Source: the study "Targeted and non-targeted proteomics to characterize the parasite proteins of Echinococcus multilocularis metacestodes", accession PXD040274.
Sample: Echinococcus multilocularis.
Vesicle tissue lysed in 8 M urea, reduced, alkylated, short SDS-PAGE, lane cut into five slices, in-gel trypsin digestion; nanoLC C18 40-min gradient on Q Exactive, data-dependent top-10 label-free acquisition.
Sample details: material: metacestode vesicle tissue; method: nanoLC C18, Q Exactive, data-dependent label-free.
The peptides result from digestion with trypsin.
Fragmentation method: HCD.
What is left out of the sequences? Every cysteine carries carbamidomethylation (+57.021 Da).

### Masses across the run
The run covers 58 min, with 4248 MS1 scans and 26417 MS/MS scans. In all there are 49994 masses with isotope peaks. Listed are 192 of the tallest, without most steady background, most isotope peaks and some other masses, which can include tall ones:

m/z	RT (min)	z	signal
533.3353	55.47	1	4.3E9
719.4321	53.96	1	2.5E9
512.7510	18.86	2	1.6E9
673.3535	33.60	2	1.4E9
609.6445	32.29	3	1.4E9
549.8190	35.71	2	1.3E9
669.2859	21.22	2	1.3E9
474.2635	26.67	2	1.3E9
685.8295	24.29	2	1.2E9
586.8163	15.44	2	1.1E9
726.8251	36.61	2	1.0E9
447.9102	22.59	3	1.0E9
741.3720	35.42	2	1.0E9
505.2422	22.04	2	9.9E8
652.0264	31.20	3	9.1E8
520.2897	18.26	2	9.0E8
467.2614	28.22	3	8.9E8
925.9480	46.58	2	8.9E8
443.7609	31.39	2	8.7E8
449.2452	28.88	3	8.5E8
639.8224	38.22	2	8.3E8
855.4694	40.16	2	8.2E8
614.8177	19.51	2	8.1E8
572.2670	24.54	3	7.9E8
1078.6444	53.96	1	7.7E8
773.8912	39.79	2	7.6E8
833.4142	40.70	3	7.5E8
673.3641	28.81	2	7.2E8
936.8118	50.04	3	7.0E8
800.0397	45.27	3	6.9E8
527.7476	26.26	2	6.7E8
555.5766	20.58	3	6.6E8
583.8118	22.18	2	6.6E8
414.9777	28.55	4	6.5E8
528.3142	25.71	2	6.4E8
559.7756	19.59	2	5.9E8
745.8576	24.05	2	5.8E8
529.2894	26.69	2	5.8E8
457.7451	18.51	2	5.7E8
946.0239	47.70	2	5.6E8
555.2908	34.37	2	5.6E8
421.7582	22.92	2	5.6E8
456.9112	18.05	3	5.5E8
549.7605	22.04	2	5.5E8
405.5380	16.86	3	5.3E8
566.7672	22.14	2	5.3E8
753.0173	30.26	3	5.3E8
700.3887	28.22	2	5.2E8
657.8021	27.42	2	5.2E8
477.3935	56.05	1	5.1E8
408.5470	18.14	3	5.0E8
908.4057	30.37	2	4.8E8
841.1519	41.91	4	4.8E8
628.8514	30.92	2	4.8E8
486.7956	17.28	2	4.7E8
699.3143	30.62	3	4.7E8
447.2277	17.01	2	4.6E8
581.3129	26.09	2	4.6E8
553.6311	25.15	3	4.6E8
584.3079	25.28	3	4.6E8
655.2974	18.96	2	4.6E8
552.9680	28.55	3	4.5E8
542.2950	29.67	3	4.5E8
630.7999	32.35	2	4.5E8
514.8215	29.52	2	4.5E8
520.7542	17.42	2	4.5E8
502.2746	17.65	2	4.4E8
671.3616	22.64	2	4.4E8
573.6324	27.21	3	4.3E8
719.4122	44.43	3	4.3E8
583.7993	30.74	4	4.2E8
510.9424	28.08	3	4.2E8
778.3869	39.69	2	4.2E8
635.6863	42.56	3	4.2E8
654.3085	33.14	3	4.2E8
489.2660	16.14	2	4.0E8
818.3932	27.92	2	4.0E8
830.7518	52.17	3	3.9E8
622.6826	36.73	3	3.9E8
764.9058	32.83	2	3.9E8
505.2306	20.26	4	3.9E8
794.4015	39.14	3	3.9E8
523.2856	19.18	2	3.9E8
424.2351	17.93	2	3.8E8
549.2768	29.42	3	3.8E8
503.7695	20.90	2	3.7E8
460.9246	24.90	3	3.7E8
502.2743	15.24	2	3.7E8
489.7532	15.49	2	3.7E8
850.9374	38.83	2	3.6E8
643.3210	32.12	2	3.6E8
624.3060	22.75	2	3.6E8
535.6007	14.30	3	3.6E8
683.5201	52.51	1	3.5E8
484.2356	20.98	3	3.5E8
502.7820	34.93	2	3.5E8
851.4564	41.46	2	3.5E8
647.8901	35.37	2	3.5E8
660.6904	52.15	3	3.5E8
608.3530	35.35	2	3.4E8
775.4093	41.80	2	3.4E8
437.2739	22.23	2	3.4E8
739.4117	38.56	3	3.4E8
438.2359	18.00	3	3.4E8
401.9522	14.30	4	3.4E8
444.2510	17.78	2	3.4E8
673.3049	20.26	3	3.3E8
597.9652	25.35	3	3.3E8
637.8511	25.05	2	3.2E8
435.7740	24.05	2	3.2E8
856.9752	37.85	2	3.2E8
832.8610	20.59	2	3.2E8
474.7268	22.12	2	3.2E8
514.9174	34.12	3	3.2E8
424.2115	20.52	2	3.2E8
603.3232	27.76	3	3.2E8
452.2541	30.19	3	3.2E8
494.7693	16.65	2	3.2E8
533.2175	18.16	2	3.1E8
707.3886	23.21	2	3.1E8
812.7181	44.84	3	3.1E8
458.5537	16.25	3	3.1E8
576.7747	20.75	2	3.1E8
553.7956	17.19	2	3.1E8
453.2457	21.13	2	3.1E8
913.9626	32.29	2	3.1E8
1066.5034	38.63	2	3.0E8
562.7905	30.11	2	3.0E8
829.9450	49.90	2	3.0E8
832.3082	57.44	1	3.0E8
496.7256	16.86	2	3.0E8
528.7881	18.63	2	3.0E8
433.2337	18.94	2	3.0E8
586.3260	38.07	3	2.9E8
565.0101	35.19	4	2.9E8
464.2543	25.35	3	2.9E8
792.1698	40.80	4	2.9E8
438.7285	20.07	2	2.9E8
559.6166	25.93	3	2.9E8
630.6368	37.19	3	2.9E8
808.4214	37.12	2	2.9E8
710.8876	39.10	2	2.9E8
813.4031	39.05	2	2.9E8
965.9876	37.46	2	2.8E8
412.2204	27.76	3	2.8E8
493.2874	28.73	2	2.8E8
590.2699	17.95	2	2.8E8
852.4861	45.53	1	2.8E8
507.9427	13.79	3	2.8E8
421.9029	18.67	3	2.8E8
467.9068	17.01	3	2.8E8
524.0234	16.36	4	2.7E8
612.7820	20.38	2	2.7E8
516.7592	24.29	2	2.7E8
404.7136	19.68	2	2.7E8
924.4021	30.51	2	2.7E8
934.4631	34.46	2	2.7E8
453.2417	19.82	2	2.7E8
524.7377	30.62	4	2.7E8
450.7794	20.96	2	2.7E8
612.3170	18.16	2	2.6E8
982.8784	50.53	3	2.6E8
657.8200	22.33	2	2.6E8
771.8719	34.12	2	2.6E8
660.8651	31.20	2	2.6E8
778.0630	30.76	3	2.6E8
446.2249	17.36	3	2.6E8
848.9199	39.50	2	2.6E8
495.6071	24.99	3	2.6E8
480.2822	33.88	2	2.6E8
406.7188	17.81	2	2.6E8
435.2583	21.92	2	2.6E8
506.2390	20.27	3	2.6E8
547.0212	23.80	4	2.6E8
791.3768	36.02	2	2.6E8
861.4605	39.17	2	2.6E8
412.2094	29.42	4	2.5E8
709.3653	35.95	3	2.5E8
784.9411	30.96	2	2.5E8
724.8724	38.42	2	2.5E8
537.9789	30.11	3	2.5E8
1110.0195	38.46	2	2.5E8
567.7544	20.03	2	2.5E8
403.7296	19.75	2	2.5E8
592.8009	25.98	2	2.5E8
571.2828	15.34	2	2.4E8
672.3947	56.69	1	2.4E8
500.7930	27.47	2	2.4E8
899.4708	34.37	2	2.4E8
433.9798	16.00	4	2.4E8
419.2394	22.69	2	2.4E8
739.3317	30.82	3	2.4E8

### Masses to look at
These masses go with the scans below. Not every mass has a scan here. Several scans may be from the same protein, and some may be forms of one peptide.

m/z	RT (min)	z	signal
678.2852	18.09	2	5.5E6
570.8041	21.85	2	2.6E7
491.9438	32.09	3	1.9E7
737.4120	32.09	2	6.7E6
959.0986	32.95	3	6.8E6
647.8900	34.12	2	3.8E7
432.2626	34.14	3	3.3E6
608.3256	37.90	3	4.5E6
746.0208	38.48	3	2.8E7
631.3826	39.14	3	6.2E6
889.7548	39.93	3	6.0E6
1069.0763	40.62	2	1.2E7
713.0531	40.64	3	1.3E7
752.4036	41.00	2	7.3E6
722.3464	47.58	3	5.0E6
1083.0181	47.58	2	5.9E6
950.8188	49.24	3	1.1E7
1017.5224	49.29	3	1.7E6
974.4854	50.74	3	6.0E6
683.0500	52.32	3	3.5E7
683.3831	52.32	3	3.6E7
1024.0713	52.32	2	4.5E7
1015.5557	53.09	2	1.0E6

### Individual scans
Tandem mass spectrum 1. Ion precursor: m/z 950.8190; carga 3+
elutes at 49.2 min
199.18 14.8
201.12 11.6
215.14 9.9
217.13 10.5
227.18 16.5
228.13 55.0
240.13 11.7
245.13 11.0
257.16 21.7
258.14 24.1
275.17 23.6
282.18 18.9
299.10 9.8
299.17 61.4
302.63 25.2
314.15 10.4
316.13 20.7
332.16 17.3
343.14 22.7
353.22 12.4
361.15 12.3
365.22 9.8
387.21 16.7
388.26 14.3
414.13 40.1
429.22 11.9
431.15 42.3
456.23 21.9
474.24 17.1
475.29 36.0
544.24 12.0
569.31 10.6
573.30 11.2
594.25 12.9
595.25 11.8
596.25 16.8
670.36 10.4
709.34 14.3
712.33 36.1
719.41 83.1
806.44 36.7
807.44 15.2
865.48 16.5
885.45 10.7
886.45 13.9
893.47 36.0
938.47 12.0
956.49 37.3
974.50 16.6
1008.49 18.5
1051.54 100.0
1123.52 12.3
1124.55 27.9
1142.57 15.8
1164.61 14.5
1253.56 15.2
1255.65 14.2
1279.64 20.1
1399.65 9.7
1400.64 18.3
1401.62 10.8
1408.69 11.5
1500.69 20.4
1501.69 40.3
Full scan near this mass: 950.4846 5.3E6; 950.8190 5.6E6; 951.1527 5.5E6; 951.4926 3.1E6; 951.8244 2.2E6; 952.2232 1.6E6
ID: LLCSITGGTAPAIWEDITGSSPFSLQK picked at isotope +1 (prob. 99%)
Source protein: Ankyrin (A0A068Y9K1)
Fragment ions: a2+ 199.18, int. SI 201.12, int. IT 215.14, int. PF-CO 217.13, b2+ 227.18, int. APA 240.13, int. PF 245.13, y2-H2O+ 257.16, y2-NH3+ 258.14, y2+ 275.17, int. PAI 282.18, int. SPF-H2O 314.15, int. WE 316.13, int. SPF 332.16, int. LCS-H2O 343.14, int. APAI 353.22, int. LCS 361.15, b3+ 387.21, y3+ 388.26, int. IWE 429.22, int. WED 431.15, b4-H2O+ 456.23, b4+ 474.24, y4+ 475.29, b5-H2O+ 569.31, int. PFSLQ 573.30, b6-H2O+ 670.36, int. PAIWED 712.33, y6+ 719.41, y7+ 806.44, b9-H2O+ 885.45, b9-H2O+ isotope 886.45, y8+ 893.47, y17++ 938.47, b10-H2O+ 956.49, b10+ 974.50, y10+ 1051.54, b12+ 1142.57, y11+ 1164.61, b13+ 1255.65, y12+ 1279.64, y13+ 1408.69

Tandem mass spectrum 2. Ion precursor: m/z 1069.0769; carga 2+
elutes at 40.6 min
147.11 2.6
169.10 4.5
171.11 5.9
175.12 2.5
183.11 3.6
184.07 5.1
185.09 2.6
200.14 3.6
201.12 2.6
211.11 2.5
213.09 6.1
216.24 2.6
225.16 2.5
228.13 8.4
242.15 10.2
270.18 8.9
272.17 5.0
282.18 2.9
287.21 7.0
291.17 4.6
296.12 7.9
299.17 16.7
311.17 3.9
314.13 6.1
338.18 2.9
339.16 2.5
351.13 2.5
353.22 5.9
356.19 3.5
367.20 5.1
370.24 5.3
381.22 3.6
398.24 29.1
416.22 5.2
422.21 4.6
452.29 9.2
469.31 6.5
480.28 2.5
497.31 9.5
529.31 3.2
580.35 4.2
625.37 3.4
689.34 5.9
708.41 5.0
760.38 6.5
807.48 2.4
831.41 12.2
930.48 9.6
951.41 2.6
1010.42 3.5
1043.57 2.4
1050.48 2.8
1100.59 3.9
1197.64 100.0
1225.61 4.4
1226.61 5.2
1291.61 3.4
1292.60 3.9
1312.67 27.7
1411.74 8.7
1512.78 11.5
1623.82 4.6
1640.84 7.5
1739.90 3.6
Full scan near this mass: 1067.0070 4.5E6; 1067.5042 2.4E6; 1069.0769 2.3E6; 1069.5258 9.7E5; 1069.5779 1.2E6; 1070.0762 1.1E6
ID: VGLQVQTVDPGLVAACLGSPR (prob. 99%)
Source protein: Ankyrin (A0A068Y9K1)
Fragment ions: int. GL 171.11, y1+ 175.12, int. TV-H2O 183.11, int. SP 185.09, int. QV-CO 200.14, int. TV 201.12, int. DP 213.09, int. QV 228.13, int. LQ 242.15, b3+ 270.18, y2+ 272.17, int. GLQ 299.17, int. QVQ 356.19, a4+ 370.24, b4-NH3+ 381.22, b4+ 398.24, y4+ 416.22, a5+ 469.31, b5-NH3+ 480.28, b5+ 497.31, y5+ 529.31, b6+ 625.37, y6+ 689.34, b7-H2O+ 708.41, y7+ 760.38, b8-H2O+ 807.48, y8+ 831.41, y9+ 930.48, y10+ 1043.57, y11+ 1100.59, y12+ 1197.64, y13+ 1312.67, y14+ 1411.74, y15+ 1512.78, y16-NH3+ 1623.82, y16+ 1640.84, y17+ 1739.90

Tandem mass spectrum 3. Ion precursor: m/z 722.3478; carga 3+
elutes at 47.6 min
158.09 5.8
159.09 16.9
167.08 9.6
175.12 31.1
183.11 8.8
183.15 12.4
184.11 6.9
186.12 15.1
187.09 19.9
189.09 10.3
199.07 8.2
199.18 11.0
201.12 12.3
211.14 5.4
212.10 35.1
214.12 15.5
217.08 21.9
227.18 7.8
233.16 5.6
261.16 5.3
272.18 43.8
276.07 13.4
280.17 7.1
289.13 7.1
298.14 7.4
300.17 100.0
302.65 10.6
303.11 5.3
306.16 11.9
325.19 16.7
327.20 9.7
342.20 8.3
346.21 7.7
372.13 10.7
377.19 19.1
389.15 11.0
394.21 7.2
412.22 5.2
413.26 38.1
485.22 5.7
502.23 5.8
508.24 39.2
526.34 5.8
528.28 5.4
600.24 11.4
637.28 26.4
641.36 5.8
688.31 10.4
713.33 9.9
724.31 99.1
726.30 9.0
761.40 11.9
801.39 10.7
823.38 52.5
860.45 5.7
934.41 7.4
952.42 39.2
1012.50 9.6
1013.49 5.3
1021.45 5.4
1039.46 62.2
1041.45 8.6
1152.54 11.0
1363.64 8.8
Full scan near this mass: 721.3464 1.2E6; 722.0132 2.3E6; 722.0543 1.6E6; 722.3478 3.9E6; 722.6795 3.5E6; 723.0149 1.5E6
ID: LWLIDCPNLSEVSEMAMR picked at isotope +1 (prob. 99%)
Source protein: Ankyrin (A0A068Y9K1)
Fragment ions: y1-NH3+ 158.09, Imm-W 159.09, y1+ 175.12, int. LS-H2O 183.11, int. PN-CO 184.11, int. SE-CO 189.09, int. SE-H2O 199.07, int. LI-CO 199.18, int. LS 201.12, int. PN 212.10, int. SE 217.08, int. LI 227.18, a2+ 272.18, int. DC 276.07, y2-NH3+ 289.13, b2+ 300.17, y2+ 306.16, int. PNL 325.19, int. LID 342.20, int. CPN 372.13, y3+ 377.19, int. IDC 389.15, int. PNLS 412.22, b3+ 413.26, int. CPNL 485.22, int. LIDC 502.23, y4+ 508.24, b4+ 526.34, int. WLID 528.28, y5+ 637.28, b5+ 641.36, y6+ 724.31, b6+ 801.39, y7+ 823.38, y8-H2O+ 934.41, y8+ 952.42, y9-H2O+ 1021.45, y9+ 1039.46, y10+ 1152.54, y12+ 1363.64

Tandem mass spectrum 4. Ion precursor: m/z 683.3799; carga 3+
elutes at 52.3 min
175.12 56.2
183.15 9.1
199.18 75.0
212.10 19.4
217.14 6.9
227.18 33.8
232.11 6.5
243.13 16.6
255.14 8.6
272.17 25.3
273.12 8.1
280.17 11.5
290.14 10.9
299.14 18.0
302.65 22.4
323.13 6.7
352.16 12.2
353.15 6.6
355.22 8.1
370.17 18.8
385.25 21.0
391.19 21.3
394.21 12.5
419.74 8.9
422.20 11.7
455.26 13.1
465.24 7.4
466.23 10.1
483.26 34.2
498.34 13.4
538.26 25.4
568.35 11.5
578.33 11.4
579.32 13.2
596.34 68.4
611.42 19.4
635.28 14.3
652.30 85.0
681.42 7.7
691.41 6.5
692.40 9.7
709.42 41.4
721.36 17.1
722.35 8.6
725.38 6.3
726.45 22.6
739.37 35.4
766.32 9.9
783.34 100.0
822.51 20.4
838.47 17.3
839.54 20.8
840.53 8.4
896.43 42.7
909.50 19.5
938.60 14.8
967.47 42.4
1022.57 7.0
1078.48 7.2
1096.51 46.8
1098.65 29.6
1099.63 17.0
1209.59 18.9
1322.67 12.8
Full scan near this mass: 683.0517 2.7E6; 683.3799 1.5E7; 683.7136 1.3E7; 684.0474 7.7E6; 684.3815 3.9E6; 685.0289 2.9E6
ID: QPGGVSVNPLCVLDLLLPR picked at isotope +1 (prob. 65%) / QPGGVSVN(+0.98)PLCVLDLLLPR (prob. 15%) / Q(+0.98)PGGVSVNPLCVLDLLLPR (prob. 10%)
Deamidation and a 13C precursor both add about 1 Da.
Source protein: Ankyrin (A0A068Y9K1)
Fragment ions for the leading candidate: y1+ 175.12, int. PGG 212.10, a3+ 255.14, y2+ 272.17, b4-NH3+ 323.13, y6-NH3++ 355.22, y3+ 385.25, b5-NH3+ 422.20, y4+ 498.34, y5+ 611.42, y6-NH3+ 709.42, b8-H2O+ 721.36, b8-NH3+ 722.35, y6+ 726.45, b8+ 739.37, y7-NH3+ 822.51, y7+ 839.54, y8+ 938.60, y9+ 1098.65

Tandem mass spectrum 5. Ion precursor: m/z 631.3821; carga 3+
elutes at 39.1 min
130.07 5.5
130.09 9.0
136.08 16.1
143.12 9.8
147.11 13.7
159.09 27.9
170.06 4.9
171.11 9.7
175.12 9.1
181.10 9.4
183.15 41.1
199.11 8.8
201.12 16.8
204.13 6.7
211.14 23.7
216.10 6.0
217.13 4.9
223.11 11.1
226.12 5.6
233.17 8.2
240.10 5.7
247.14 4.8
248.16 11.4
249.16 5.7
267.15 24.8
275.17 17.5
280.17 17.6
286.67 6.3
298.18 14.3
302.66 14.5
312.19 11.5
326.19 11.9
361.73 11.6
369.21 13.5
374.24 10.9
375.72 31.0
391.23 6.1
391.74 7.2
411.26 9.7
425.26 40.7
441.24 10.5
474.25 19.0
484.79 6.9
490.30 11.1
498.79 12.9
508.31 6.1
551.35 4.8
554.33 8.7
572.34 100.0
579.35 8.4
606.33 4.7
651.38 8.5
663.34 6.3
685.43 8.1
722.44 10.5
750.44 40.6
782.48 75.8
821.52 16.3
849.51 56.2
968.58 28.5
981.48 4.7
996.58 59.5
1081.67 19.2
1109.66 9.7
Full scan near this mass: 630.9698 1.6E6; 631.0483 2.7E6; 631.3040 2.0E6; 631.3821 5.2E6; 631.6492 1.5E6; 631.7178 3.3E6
ID: FHRPIVVFIPLPTVAGK picked at isotope +1 (prob. 99%)
Source protein: Ankyrin (A0A068Y9K1)
Fragment ions: y1-NH3+ 130.09, int. VA-CO 143.12, y1+ 147.11, int. VA 171.11, int. PT-H2O 181.10, int. PI-CO 183.15, int. PT 199.11, int. TV 201.12, y2+ 204.13, int. PI 211.14, int. VF 247.14, y3+ 275.17, int. PTV-H2O 280.17, y6++ 286.67, int. PTV 298.18, int. LPT 312.19, b5++ 326.19, int. PTVA 369.21, y4+ 374.24, b6++ 375.72, y8++ 391.74, int. LPTV 411.26, b7++ 425.26, b3+ 441.24, b8++ 498.79, int. PLPTV 508.31, y6-H2O+ 554.33, y6+ 572.34, int. PLPTVA 579.35, b5+ 651.38, y7+ 685.43, b6+ 750.44, y8+ 782.48, a7+ 821.52, b7+ 849.51, a8+ 968.58, b8+ 996.58, a9+ 1081.67, b9+ 1109.66

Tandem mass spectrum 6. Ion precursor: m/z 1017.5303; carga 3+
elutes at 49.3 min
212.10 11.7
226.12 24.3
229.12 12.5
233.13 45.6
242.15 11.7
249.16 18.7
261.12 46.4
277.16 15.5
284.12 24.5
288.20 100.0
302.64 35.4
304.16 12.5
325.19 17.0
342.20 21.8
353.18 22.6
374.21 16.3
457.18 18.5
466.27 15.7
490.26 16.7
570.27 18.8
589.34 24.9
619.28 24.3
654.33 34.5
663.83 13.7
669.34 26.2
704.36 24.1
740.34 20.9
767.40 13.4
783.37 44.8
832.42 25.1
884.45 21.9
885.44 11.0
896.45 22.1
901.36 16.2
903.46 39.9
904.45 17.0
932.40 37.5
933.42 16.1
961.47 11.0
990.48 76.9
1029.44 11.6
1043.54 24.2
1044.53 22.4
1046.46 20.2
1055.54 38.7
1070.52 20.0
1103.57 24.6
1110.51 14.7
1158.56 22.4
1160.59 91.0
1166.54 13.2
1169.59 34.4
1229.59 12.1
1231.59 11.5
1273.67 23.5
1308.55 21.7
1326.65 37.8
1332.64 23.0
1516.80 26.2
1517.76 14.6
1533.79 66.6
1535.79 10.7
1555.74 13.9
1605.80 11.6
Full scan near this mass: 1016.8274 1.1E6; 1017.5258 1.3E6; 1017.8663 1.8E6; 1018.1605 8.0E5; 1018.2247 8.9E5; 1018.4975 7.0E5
ID: KVADNLGADWVYLAPYLGLSAQDVSDIR picked at isotope +1 (prob. 99%)
Source protein: Ankyrin (A0A068Y9K1)
Fragment ions: int. DI 229.12, int. PY-CO 233.13, int. LGA 242.15, int. YL-CO 249.16, int. PY 261.12, int. YL 277.16, y2+ 288.20, int. PYL 374.21, y4+ 490.26, y5+ 589.34, y6+ 704.36, y14++ 767.40, y7+ 832.42, b9+ 884.45, y8-H2O+ 885.44, y8+ 903.46, y9+ 990.48, b10+ 1070.52, y10+ 1103.57, y11+ 1160.59, b11+ 1169.59, y12+ 1273.67, b14+ 1516.80, y14+ 1533.79

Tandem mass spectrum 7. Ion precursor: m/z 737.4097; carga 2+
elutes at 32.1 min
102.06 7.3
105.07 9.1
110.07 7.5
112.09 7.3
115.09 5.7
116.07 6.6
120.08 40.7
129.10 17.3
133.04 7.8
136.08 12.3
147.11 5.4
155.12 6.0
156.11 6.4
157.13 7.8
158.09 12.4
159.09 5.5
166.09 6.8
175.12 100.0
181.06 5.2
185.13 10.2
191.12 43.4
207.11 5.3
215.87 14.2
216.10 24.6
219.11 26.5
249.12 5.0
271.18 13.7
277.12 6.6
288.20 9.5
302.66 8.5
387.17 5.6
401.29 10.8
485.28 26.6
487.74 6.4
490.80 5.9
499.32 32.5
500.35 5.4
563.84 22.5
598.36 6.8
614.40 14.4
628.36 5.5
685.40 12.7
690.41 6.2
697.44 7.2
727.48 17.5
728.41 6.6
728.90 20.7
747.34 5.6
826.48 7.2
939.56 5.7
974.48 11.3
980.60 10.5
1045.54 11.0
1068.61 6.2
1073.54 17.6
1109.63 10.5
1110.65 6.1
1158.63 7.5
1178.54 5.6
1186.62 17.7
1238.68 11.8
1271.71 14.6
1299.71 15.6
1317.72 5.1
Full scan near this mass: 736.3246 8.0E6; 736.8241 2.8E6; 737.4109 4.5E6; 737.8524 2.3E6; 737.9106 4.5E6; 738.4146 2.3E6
ID: AFEENRLNVLLR (prob. 99%)
Source protein: Ankyrin (A0A068Y9K1)
Fragment ions: Imm-E 102.06, Imm-R-NH3 112.09, Imm-F 120.08, y1-NH3+ 158.09, y1+ 175.12, a2+ 191.12, b2+ 219.11, int. FE-CO 249.12, y2-NH3+ 271.18, int. FE 277.12, y2+ 288.20, y3+ 401.29, b8++ 487.74, y8-NH3++ 490.80, y8++ 499.32, y4+ 500.35, y9++ 563.84, y5+ 614.40, y10++ 628.36, y6+ 727.48, precursor-H2O++ 728.41, precursor-NH3++ 728.90, b6+ 747.34, b8+ 974.48, y8-NH3+ 980.60, a9+ 1045.54, b9+ 1073.54, a10+ 1158.63, b10+ 1186.62, y10-NH3+ 1238.68, a11+ 1271.71, b11+ 1299.71

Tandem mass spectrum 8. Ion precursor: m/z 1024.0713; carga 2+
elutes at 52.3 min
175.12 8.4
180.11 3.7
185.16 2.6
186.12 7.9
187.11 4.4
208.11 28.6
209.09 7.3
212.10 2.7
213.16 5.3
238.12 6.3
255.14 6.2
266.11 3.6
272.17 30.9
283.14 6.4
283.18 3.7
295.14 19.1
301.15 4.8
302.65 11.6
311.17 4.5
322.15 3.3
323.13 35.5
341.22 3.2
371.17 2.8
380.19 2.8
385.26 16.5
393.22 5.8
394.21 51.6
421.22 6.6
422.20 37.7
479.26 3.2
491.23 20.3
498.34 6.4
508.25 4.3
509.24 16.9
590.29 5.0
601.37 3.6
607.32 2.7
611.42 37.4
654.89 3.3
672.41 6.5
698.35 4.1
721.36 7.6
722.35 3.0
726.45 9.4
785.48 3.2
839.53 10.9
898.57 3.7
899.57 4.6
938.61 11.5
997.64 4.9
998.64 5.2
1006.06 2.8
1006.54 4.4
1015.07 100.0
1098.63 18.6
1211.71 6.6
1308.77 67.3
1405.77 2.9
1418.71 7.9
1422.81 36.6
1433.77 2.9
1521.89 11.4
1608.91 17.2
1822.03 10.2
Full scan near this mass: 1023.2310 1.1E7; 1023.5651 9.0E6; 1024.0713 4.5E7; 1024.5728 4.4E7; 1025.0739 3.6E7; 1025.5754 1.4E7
ID: QPGGVSVNPLCVLDLLLPR (prob. 99%)
Source protein: Ankyrin (A0A068Y9K1)
Fragment ions: y1+ 175.12, int. VL-CO 185.16, int. VS 187.11, b2-H2O+ 208.11, b2-NH3+ 209.09, int. NP 212.10, int. VL 213.16, a3+ 255.14, b3-NH3+ 266.11, y2+ 272.17, b3+ 283.14, int. SVN 301.15, int. VNP 311.17, b4-H2O+ 322.15, b4-NH3+ 323.13, int. PLC 371.17, y3+ 385.26, b5-H2O+ 421.22, b5-NH3+ 422.20, y4+ 498.34, b6-H2O+ 508.25, b6-NH3+ 509.24, b7-H2O+ 607.32, y5+ 611.42, y11++ 654.89, int. PLCVLD 698.35, b8-H2O+ 721.36, b8-NH3+ 722.35, y6+ 726.45, y7+ 839.53, y8+ 938.61, precursor-H2O++ 1015.07, y9+ 1098.63, y10+ 1211.71, y11+ 1308.77, b14-H2O+ 1418.71, y12+ 1422.81, y13+ 1521.89, y14+ 1608.91, y17+ 1822.03

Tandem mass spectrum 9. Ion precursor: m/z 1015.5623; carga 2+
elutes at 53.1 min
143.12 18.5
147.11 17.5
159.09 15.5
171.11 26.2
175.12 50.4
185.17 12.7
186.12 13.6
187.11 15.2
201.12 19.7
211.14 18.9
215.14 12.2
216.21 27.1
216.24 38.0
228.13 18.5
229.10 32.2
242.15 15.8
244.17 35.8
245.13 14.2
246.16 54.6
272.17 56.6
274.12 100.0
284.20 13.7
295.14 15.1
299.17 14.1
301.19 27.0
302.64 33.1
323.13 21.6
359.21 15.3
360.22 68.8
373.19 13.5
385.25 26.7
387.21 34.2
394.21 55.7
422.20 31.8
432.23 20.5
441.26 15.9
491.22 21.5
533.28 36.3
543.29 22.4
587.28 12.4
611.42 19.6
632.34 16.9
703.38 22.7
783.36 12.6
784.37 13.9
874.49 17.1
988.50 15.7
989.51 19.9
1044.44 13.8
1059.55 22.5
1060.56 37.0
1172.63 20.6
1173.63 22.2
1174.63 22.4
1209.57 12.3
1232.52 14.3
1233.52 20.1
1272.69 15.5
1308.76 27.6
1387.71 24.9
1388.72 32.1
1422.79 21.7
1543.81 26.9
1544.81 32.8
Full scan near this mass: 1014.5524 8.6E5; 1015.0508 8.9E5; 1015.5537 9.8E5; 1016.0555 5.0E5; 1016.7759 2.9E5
Compared with scan 8, this peptide measures about 17.02 Da lighter. Shared peaks include scan 8's y1+, y2+, y3+, y5+, y11+ and y12+.
ID: (-17.03)-QPGGVSVNPLCVLDLLLPR (prob. 90%)
Source protein: Ankyrin (A0A068Y9K1)
Fragment ions: y1+ 175.12, y2+ 272.17, a4+ 295.14, b4+ 323.13, y3+ 385.25, a5+ 394.21, b5+ 422.20, b6-H2O+ 491.22, y5+ 611.42, y16-NH3++ 874.49, y11+ 1308.76, y12+ 1422.79

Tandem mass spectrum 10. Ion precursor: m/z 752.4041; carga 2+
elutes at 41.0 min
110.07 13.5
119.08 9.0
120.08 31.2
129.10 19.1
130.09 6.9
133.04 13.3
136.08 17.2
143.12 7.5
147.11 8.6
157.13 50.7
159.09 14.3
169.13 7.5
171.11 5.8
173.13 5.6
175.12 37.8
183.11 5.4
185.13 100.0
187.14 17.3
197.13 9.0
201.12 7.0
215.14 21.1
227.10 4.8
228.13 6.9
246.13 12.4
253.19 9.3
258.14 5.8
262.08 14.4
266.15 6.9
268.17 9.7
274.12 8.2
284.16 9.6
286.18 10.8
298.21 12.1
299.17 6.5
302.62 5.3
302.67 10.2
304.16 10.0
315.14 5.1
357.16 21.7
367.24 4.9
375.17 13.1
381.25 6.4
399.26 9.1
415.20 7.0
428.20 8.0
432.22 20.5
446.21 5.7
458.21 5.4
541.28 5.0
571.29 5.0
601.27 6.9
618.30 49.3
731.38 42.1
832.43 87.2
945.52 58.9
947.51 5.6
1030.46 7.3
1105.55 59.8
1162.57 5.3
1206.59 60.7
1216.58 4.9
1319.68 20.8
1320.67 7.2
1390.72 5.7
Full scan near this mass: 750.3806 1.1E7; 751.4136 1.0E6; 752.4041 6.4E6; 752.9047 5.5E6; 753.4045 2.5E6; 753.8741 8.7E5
ID: IALTCLTLWQER (prob. 99%)
Source protein: Ankyrin (A0A068Y9K1)
Fragment ions: Imm-C(cam) 133.04, a2+ 157.13, Imm-W 159.09, y1+ 175.12, b2+ 185.13, int. LT-CO 187.14, int. LT-H2O 197.13, int. LT 215.14, int. CL-CO 246.13, int. TC 262.08, int. ALT-H2O 268.17, int. CL 274.12, int. ALT 286.18, b3+ 298.21, y2+ 304.16, int. WQ 315.14, int. LTC-H2O 357.16, int. LTC 375.17, b4-H2O+ 381.25, b4+ 399.26, y3-NH3+ 415.20, y3+ 432.22, int. ALTC 446.21, b5-H2O+ 541.28, y4-NH3+ 601.27, y4+ 618.30, y5+ 731.38, y6+ 832.43, y7+ 945.52, y8+ 1105.55, y9+ 1206.59, y10+ 1319.68, y11+ 1390.72

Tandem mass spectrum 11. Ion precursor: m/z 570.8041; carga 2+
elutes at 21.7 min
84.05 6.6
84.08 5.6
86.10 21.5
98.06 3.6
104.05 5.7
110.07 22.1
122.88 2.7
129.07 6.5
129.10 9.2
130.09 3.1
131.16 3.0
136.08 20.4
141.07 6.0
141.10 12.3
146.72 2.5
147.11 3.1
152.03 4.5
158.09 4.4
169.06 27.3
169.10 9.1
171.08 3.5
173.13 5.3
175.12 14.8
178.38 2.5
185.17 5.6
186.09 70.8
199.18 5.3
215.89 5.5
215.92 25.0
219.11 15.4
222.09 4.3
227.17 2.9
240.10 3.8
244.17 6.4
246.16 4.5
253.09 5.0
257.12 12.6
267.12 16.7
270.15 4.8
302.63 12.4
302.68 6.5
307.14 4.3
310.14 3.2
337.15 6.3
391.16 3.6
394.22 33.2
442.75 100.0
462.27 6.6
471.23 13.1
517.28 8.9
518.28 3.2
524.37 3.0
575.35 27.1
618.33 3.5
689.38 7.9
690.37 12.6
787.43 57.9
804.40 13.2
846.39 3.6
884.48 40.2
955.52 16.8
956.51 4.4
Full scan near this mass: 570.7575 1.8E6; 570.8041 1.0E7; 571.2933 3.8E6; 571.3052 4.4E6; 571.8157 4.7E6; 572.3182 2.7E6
ID: GQAPPDLSTVR (prob. 99%)
Source protein: Ankyrin (A0A068Y9K1)
Fragment ions: Imm-Q-NH3 84.05, Imm-L/I 86.10, int. AP-CO 141.10, a2+ 158.09, b2-NH3+ 169.06, int. AP 169.10, y1+ 175.12, b2+ 186.09, b3-NH3+ 240.10, b3+ 257.12, int. PPD 310.14, b4-NH3+ 337.15, y7++ 394.22, y8++ 442.75, y4+ 462.27, y5+ 575.35, y6+ 690.37, y7+ 787.43, y8+ 884.48, y9+ 955.52

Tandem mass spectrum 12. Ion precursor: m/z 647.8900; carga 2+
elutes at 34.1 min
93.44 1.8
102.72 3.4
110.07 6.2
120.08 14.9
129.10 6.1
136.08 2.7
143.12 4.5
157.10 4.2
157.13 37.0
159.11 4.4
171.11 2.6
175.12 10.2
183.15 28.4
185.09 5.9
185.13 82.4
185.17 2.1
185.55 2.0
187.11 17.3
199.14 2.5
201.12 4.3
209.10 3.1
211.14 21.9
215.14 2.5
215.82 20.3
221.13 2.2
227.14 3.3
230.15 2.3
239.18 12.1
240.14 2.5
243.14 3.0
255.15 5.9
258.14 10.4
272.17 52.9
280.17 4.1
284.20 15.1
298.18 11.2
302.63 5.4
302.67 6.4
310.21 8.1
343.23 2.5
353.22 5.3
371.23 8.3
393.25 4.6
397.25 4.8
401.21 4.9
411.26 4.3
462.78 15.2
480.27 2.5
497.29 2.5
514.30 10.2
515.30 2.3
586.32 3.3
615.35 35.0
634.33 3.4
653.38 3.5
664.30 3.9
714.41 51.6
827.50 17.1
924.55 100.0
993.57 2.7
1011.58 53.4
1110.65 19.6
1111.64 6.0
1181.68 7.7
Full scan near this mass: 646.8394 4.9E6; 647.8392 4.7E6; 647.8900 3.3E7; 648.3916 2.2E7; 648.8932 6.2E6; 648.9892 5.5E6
ID: IAVSPIVTIEPR (prob. 99%)
Source protein: Ankyrin (A0A068Y9K1)
Fragment ions: int. AV-CO 143.12, int. SP-CO 157.10, a2+ 157.13, int. VS-CO 159.11, int. AV 171.11, y1+ 175.12, int. PI-CO 183.15, int. SP 185.09, b2+ 185.13, int. VS 187.11, int. VT 201.12, int. PI 211.14, int. TI 215.14, int. AVS-H2O 240.14, int. IE 243.14, y2-NH3+ 255.15, int. AVS 258.14, y2+ 272.17, int. SPI-H2O 280.17, b3+ 284.20, int. SPI 298.18, int. PIV 310.21, a4+ 343.23, b4-H2O+ 353.22, b4+ 371.23, int. VSPI 397.25, y3+ 401.21, int. PIVT 411.26, y8++ 462.78, y9-H2O++ 497.29, y4+ 514.30, y5+ 615.35, int. PIVTIE 653.38, y6+ 714.41, y7+ 827.50, y8+ 924.55, y9-H2O+ 993.57, y9+ 1011.58, y10+ 1110.65, y11+ 1181.68

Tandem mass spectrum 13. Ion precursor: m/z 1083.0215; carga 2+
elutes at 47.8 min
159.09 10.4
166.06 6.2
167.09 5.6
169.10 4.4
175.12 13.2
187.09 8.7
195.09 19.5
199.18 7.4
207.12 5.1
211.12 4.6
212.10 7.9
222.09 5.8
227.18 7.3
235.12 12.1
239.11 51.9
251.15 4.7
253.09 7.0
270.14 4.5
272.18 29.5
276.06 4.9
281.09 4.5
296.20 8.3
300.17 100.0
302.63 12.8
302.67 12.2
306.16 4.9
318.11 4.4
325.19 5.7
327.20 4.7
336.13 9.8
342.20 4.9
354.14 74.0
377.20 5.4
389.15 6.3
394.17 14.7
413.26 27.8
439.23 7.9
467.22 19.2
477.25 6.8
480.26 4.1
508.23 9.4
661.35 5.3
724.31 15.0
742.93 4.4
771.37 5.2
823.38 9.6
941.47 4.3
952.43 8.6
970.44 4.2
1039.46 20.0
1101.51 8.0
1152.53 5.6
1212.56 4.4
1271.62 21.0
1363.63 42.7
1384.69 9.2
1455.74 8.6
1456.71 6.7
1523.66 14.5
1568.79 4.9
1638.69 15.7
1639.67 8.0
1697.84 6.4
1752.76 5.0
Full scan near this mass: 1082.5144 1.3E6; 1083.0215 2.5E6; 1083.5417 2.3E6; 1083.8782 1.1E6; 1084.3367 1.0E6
ID: LWLIDCPNLSEVSEMAMR picked at isotope +1 (prob. 99%)
Source protein: Ankyrin (A0A068Y9K1)
Fragment ions: Imm-W 159.09, y1+ 175.12, int. LI-CO 199.18, int. PN 212.10, int. LI 227.18, a2+ 272.18, int. DC 276.06, b2+ 300.17, y2+ 306.16, int. PNL 325.19, int. LID 342.20, y3+ 377.20, int. IDC 389.15, b3+ 413.26, y4+ 508.23, y6+ 724.31, y7+ 823.38, y8+ 952.43, y9+ 1039.46, y10+ 1152.53, y12+ 1363.63, y13+ 1523.66, y14+ 1638.69

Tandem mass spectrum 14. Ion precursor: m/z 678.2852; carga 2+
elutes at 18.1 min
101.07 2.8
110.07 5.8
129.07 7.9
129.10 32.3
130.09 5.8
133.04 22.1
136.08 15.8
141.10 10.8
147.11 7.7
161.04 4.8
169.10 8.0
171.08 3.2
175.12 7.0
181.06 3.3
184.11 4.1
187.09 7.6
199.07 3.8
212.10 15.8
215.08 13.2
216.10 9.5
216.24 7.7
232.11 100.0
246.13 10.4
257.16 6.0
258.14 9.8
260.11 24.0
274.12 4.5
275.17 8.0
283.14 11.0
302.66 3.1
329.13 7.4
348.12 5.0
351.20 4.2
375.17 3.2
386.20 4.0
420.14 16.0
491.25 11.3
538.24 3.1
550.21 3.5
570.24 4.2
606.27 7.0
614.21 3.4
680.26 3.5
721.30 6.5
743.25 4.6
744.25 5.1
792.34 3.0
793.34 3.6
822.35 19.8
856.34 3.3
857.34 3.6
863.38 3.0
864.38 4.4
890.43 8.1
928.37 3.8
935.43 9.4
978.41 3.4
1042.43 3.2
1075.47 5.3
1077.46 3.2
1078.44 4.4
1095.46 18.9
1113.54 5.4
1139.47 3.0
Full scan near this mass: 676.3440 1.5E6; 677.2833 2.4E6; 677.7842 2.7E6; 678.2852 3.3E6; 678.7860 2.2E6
ID: CVCLTDDSEQK picked at isotope +1 (prob. 99%)
Source protein: Ankyrin (A0A068Y9K1)
Fragment ions: Imm-Q 101.07, y1-H2O+ 129.10, y1-NH3+ 130.09, a1+ 133.04, y1+ 147.11, a2+ 232.11, int. CL-CO 246.13, y2-H2O+ 257.16, y2-NH3+ 258.14, b2+ 260.11, int. CL 274.12, y2+ 275.17, int. CLT 375.17, y3-H2O+ 386.20, b3+ 420.14, y4+ 491.25, y5+ 606.27, y6+ 721.30, y7+ 822.35, y8+ 935.43, y9-H2O+ 1077.46, y9-NH3+ 1078.44, y9+ 1095.46

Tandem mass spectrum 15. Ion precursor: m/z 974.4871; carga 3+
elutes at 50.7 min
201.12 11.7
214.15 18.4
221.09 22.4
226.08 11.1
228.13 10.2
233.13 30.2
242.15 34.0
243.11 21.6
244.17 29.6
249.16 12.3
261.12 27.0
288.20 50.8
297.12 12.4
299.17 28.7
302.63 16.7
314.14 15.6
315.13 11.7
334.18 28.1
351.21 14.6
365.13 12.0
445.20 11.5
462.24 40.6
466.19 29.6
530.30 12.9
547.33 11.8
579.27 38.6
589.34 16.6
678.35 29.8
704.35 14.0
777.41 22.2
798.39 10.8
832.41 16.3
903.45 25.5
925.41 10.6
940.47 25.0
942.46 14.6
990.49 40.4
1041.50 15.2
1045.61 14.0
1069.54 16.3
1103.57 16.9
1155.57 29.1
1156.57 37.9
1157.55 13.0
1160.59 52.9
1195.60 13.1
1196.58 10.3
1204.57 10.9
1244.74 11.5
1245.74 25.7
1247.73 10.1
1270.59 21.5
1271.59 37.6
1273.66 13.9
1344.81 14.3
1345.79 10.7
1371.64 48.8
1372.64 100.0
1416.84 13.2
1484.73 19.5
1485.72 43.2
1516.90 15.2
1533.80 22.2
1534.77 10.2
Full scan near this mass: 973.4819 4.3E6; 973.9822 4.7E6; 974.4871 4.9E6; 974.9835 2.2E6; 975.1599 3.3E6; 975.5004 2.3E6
ID: VADNLGADWVYLAPYLGLSAQDVSDIR (prob. 90%)
Source protein: Ankyrin (A0A068Y9K1)
Fragment ions: int. LGA 242.15, y2+ 288.20, int. AQD 315.13, y5+ 589.34, y6+ 704.35, y7+ 832.41, y8+ 903.45, b9-NH3+ 925.41, y9+ 990.49, b10+ 1041.50, y10+ 1103.57, y11+ 1160.59, y22-NH3++ 1196.58, b11+ 1204.57, y12+ 1273.66, b13-NH3+ 1371.64, b14+ 1485.72, y14+ 1533.80
Looks chimeric with: YGIQITDSQYVVLCMR, charge 2, m/z 973.48; its peaks: b2+ 221.09, b3+ 334.18, b4+ 462.24, y3+ 466.19, y4+ 579.27, y5+ 678.35, y6+ 777.41, y7+ 940.47, y9+ 1155.57, y10+ 1270.59

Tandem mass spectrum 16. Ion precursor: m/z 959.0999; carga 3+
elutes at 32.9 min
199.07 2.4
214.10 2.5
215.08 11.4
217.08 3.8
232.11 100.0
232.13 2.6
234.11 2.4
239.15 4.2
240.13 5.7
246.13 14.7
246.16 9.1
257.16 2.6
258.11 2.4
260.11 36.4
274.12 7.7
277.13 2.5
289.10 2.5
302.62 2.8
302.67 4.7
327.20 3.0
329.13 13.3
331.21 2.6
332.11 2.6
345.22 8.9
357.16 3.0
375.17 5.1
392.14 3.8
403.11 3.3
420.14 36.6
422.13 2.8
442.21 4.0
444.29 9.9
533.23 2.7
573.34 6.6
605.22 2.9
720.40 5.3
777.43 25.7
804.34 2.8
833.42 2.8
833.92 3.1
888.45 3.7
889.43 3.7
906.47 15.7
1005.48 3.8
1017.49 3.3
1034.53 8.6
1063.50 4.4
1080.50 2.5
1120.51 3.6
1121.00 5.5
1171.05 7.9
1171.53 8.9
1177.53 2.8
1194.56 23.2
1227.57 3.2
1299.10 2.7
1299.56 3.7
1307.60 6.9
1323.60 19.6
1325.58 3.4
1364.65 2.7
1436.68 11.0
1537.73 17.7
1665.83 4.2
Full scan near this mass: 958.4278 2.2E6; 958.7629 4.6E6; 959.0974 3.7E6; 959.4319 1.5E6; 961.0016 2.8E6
ID: CVCLTDDSEQKTLECQEGFEVVAR picked at isotope +2 (prob. 99%)
Source protein: Ankyrin (A0A068Y9K1)
Fragment ions: int. TD-H2O 199.07, int. TD 217.08, a2+ 232.11, int. CL-CO 246.13, y2+ 246.16, int. QK 257.16, int. EQ 258.11, b2+ 260.11, int. CL 274.12, int. CQ 289.10, int. TDD 332.11, y3+ 345.22, int. CLT-H2O 357.16, int. CLT 375.17, a3+ 392.14, b3+ 420.14, y4+ 444.29, b4+ 533.23, y5+ 573.34, y6+ 720.40, y7+ 777.43, y14++ 833.42, y14++ isotope 833.92, y8-H2O+ 888.45, y8-NH3+ 889.43, y8+ 906.47, y17++ 1005.48, y9-NH3+ 1017.49, y9+ 1034.53, y19++ 1120.51, y20++ 1171.05, y10-NH3+ 1177.53, y10+ 1194.56, y21++ 1227.57, y22++ 1307.60, y11+ 1323.60, y12+ 1436.68, y13+ 1537.73, y14+ 1665.83

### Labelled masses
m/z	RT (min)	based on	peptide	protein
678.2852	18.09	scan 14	CVCLTDDSEQK picked at isotope +1	Ankyrin (A0A068Y9K1)
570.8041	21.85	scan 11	GQAPPDLSTVR	Ankyrin (A0A068Y9K1)
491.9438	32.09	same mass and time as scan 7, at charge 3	AFEENRLNVLLR	Ankyrin (A0A068Y9K1)
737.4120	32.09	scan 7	AFEENRLNVLLR	Ankyrin (A0A068Y9K1)
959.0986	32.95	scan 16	CVCLTDDSEQKTLECQEGFEVVAR picked at isotope +2	Ankyrin (A0A068Y9K1)
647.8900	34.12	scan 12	IAVSPIVTIEPR	Ankyrin (A0A068Y9K1)
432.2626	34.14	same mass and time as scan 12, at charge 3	IAVSPIVTIEPR	Ankyrin (A0A068Y9K1)
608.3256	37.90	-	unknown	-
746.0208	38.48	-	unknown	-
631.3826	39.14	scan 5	FHRPIVVFIPLPTVAGK picked at isotope +1	Ankyrin (A0A068Y9K1)
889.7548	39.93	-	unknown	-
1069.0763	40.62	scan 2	VGLQVQTVDPGLVAACLGSPR	Ankyrin (A0A068Y9K1)
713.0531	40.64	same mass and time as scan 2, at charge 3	VGLQVQTVDPGLVAACLGSPR	Ankyrin (A0A068Y9K1)
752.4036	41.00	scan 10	IALTCLTLWQER	Ankyrin (A0A068Y9K1)
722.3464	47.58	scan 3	LWLIDCPNLSEVSEMAMR picked at isotope +1	Ankyrin (A0A068Y9K1)
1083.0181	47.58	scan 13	LWLIDCPNLSEVSEMAMR picked at isotope +1	Ankyrin (A0A068Y9K1)
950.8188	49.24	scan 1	LLCSITGGTAPAIWEDITGSSPFSLQK picked at isotope +1	Ankyrin (A0A068Y9K1)
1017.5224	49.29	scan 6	KVADNLGADWVYLAPYLGLSAQDVSDIR picked at isotope +1	Ankyrin (A0A068Y9K1)
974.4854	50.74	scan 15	VADNLGADWVYLAPYLGLSAQDVSDIR	Ankyrin (A0A068Y9K1)
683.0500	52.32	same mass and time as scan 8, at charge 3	QPGGVSVNPLCVLDLLLPR	Ankyrin (A0A068Y9K1)
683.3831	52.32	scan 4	QPGGVSVNPLCVLDLLLPR picked at isotope +1 (uncertain)	Ankyrin (A0A068Y9K1)
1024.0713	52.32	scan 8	QPGGVSVNPLCVLDLLLPR	Ankyrin (A0A068Y9K1)
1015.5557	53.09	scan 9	(-17.03)-QPGGVSVNPLCVLDLLLPR	Ankyrin (A0A068Y9K1)

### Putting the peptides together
- Scans 1, 2, 3, 4, 5, 6, 7, 8, 9, 10, 11, 12, 13, 14, 15 and 16: 13 peptides of Ankyrin (A0A068Y9K1). These scans cover residues 1168-1200, 1204-1220, 1228-1265, 1278-1295, 1325-1348, 1400-1411, 1431-1449, 1527-1554 and 1564-1575 of its 1925 residues.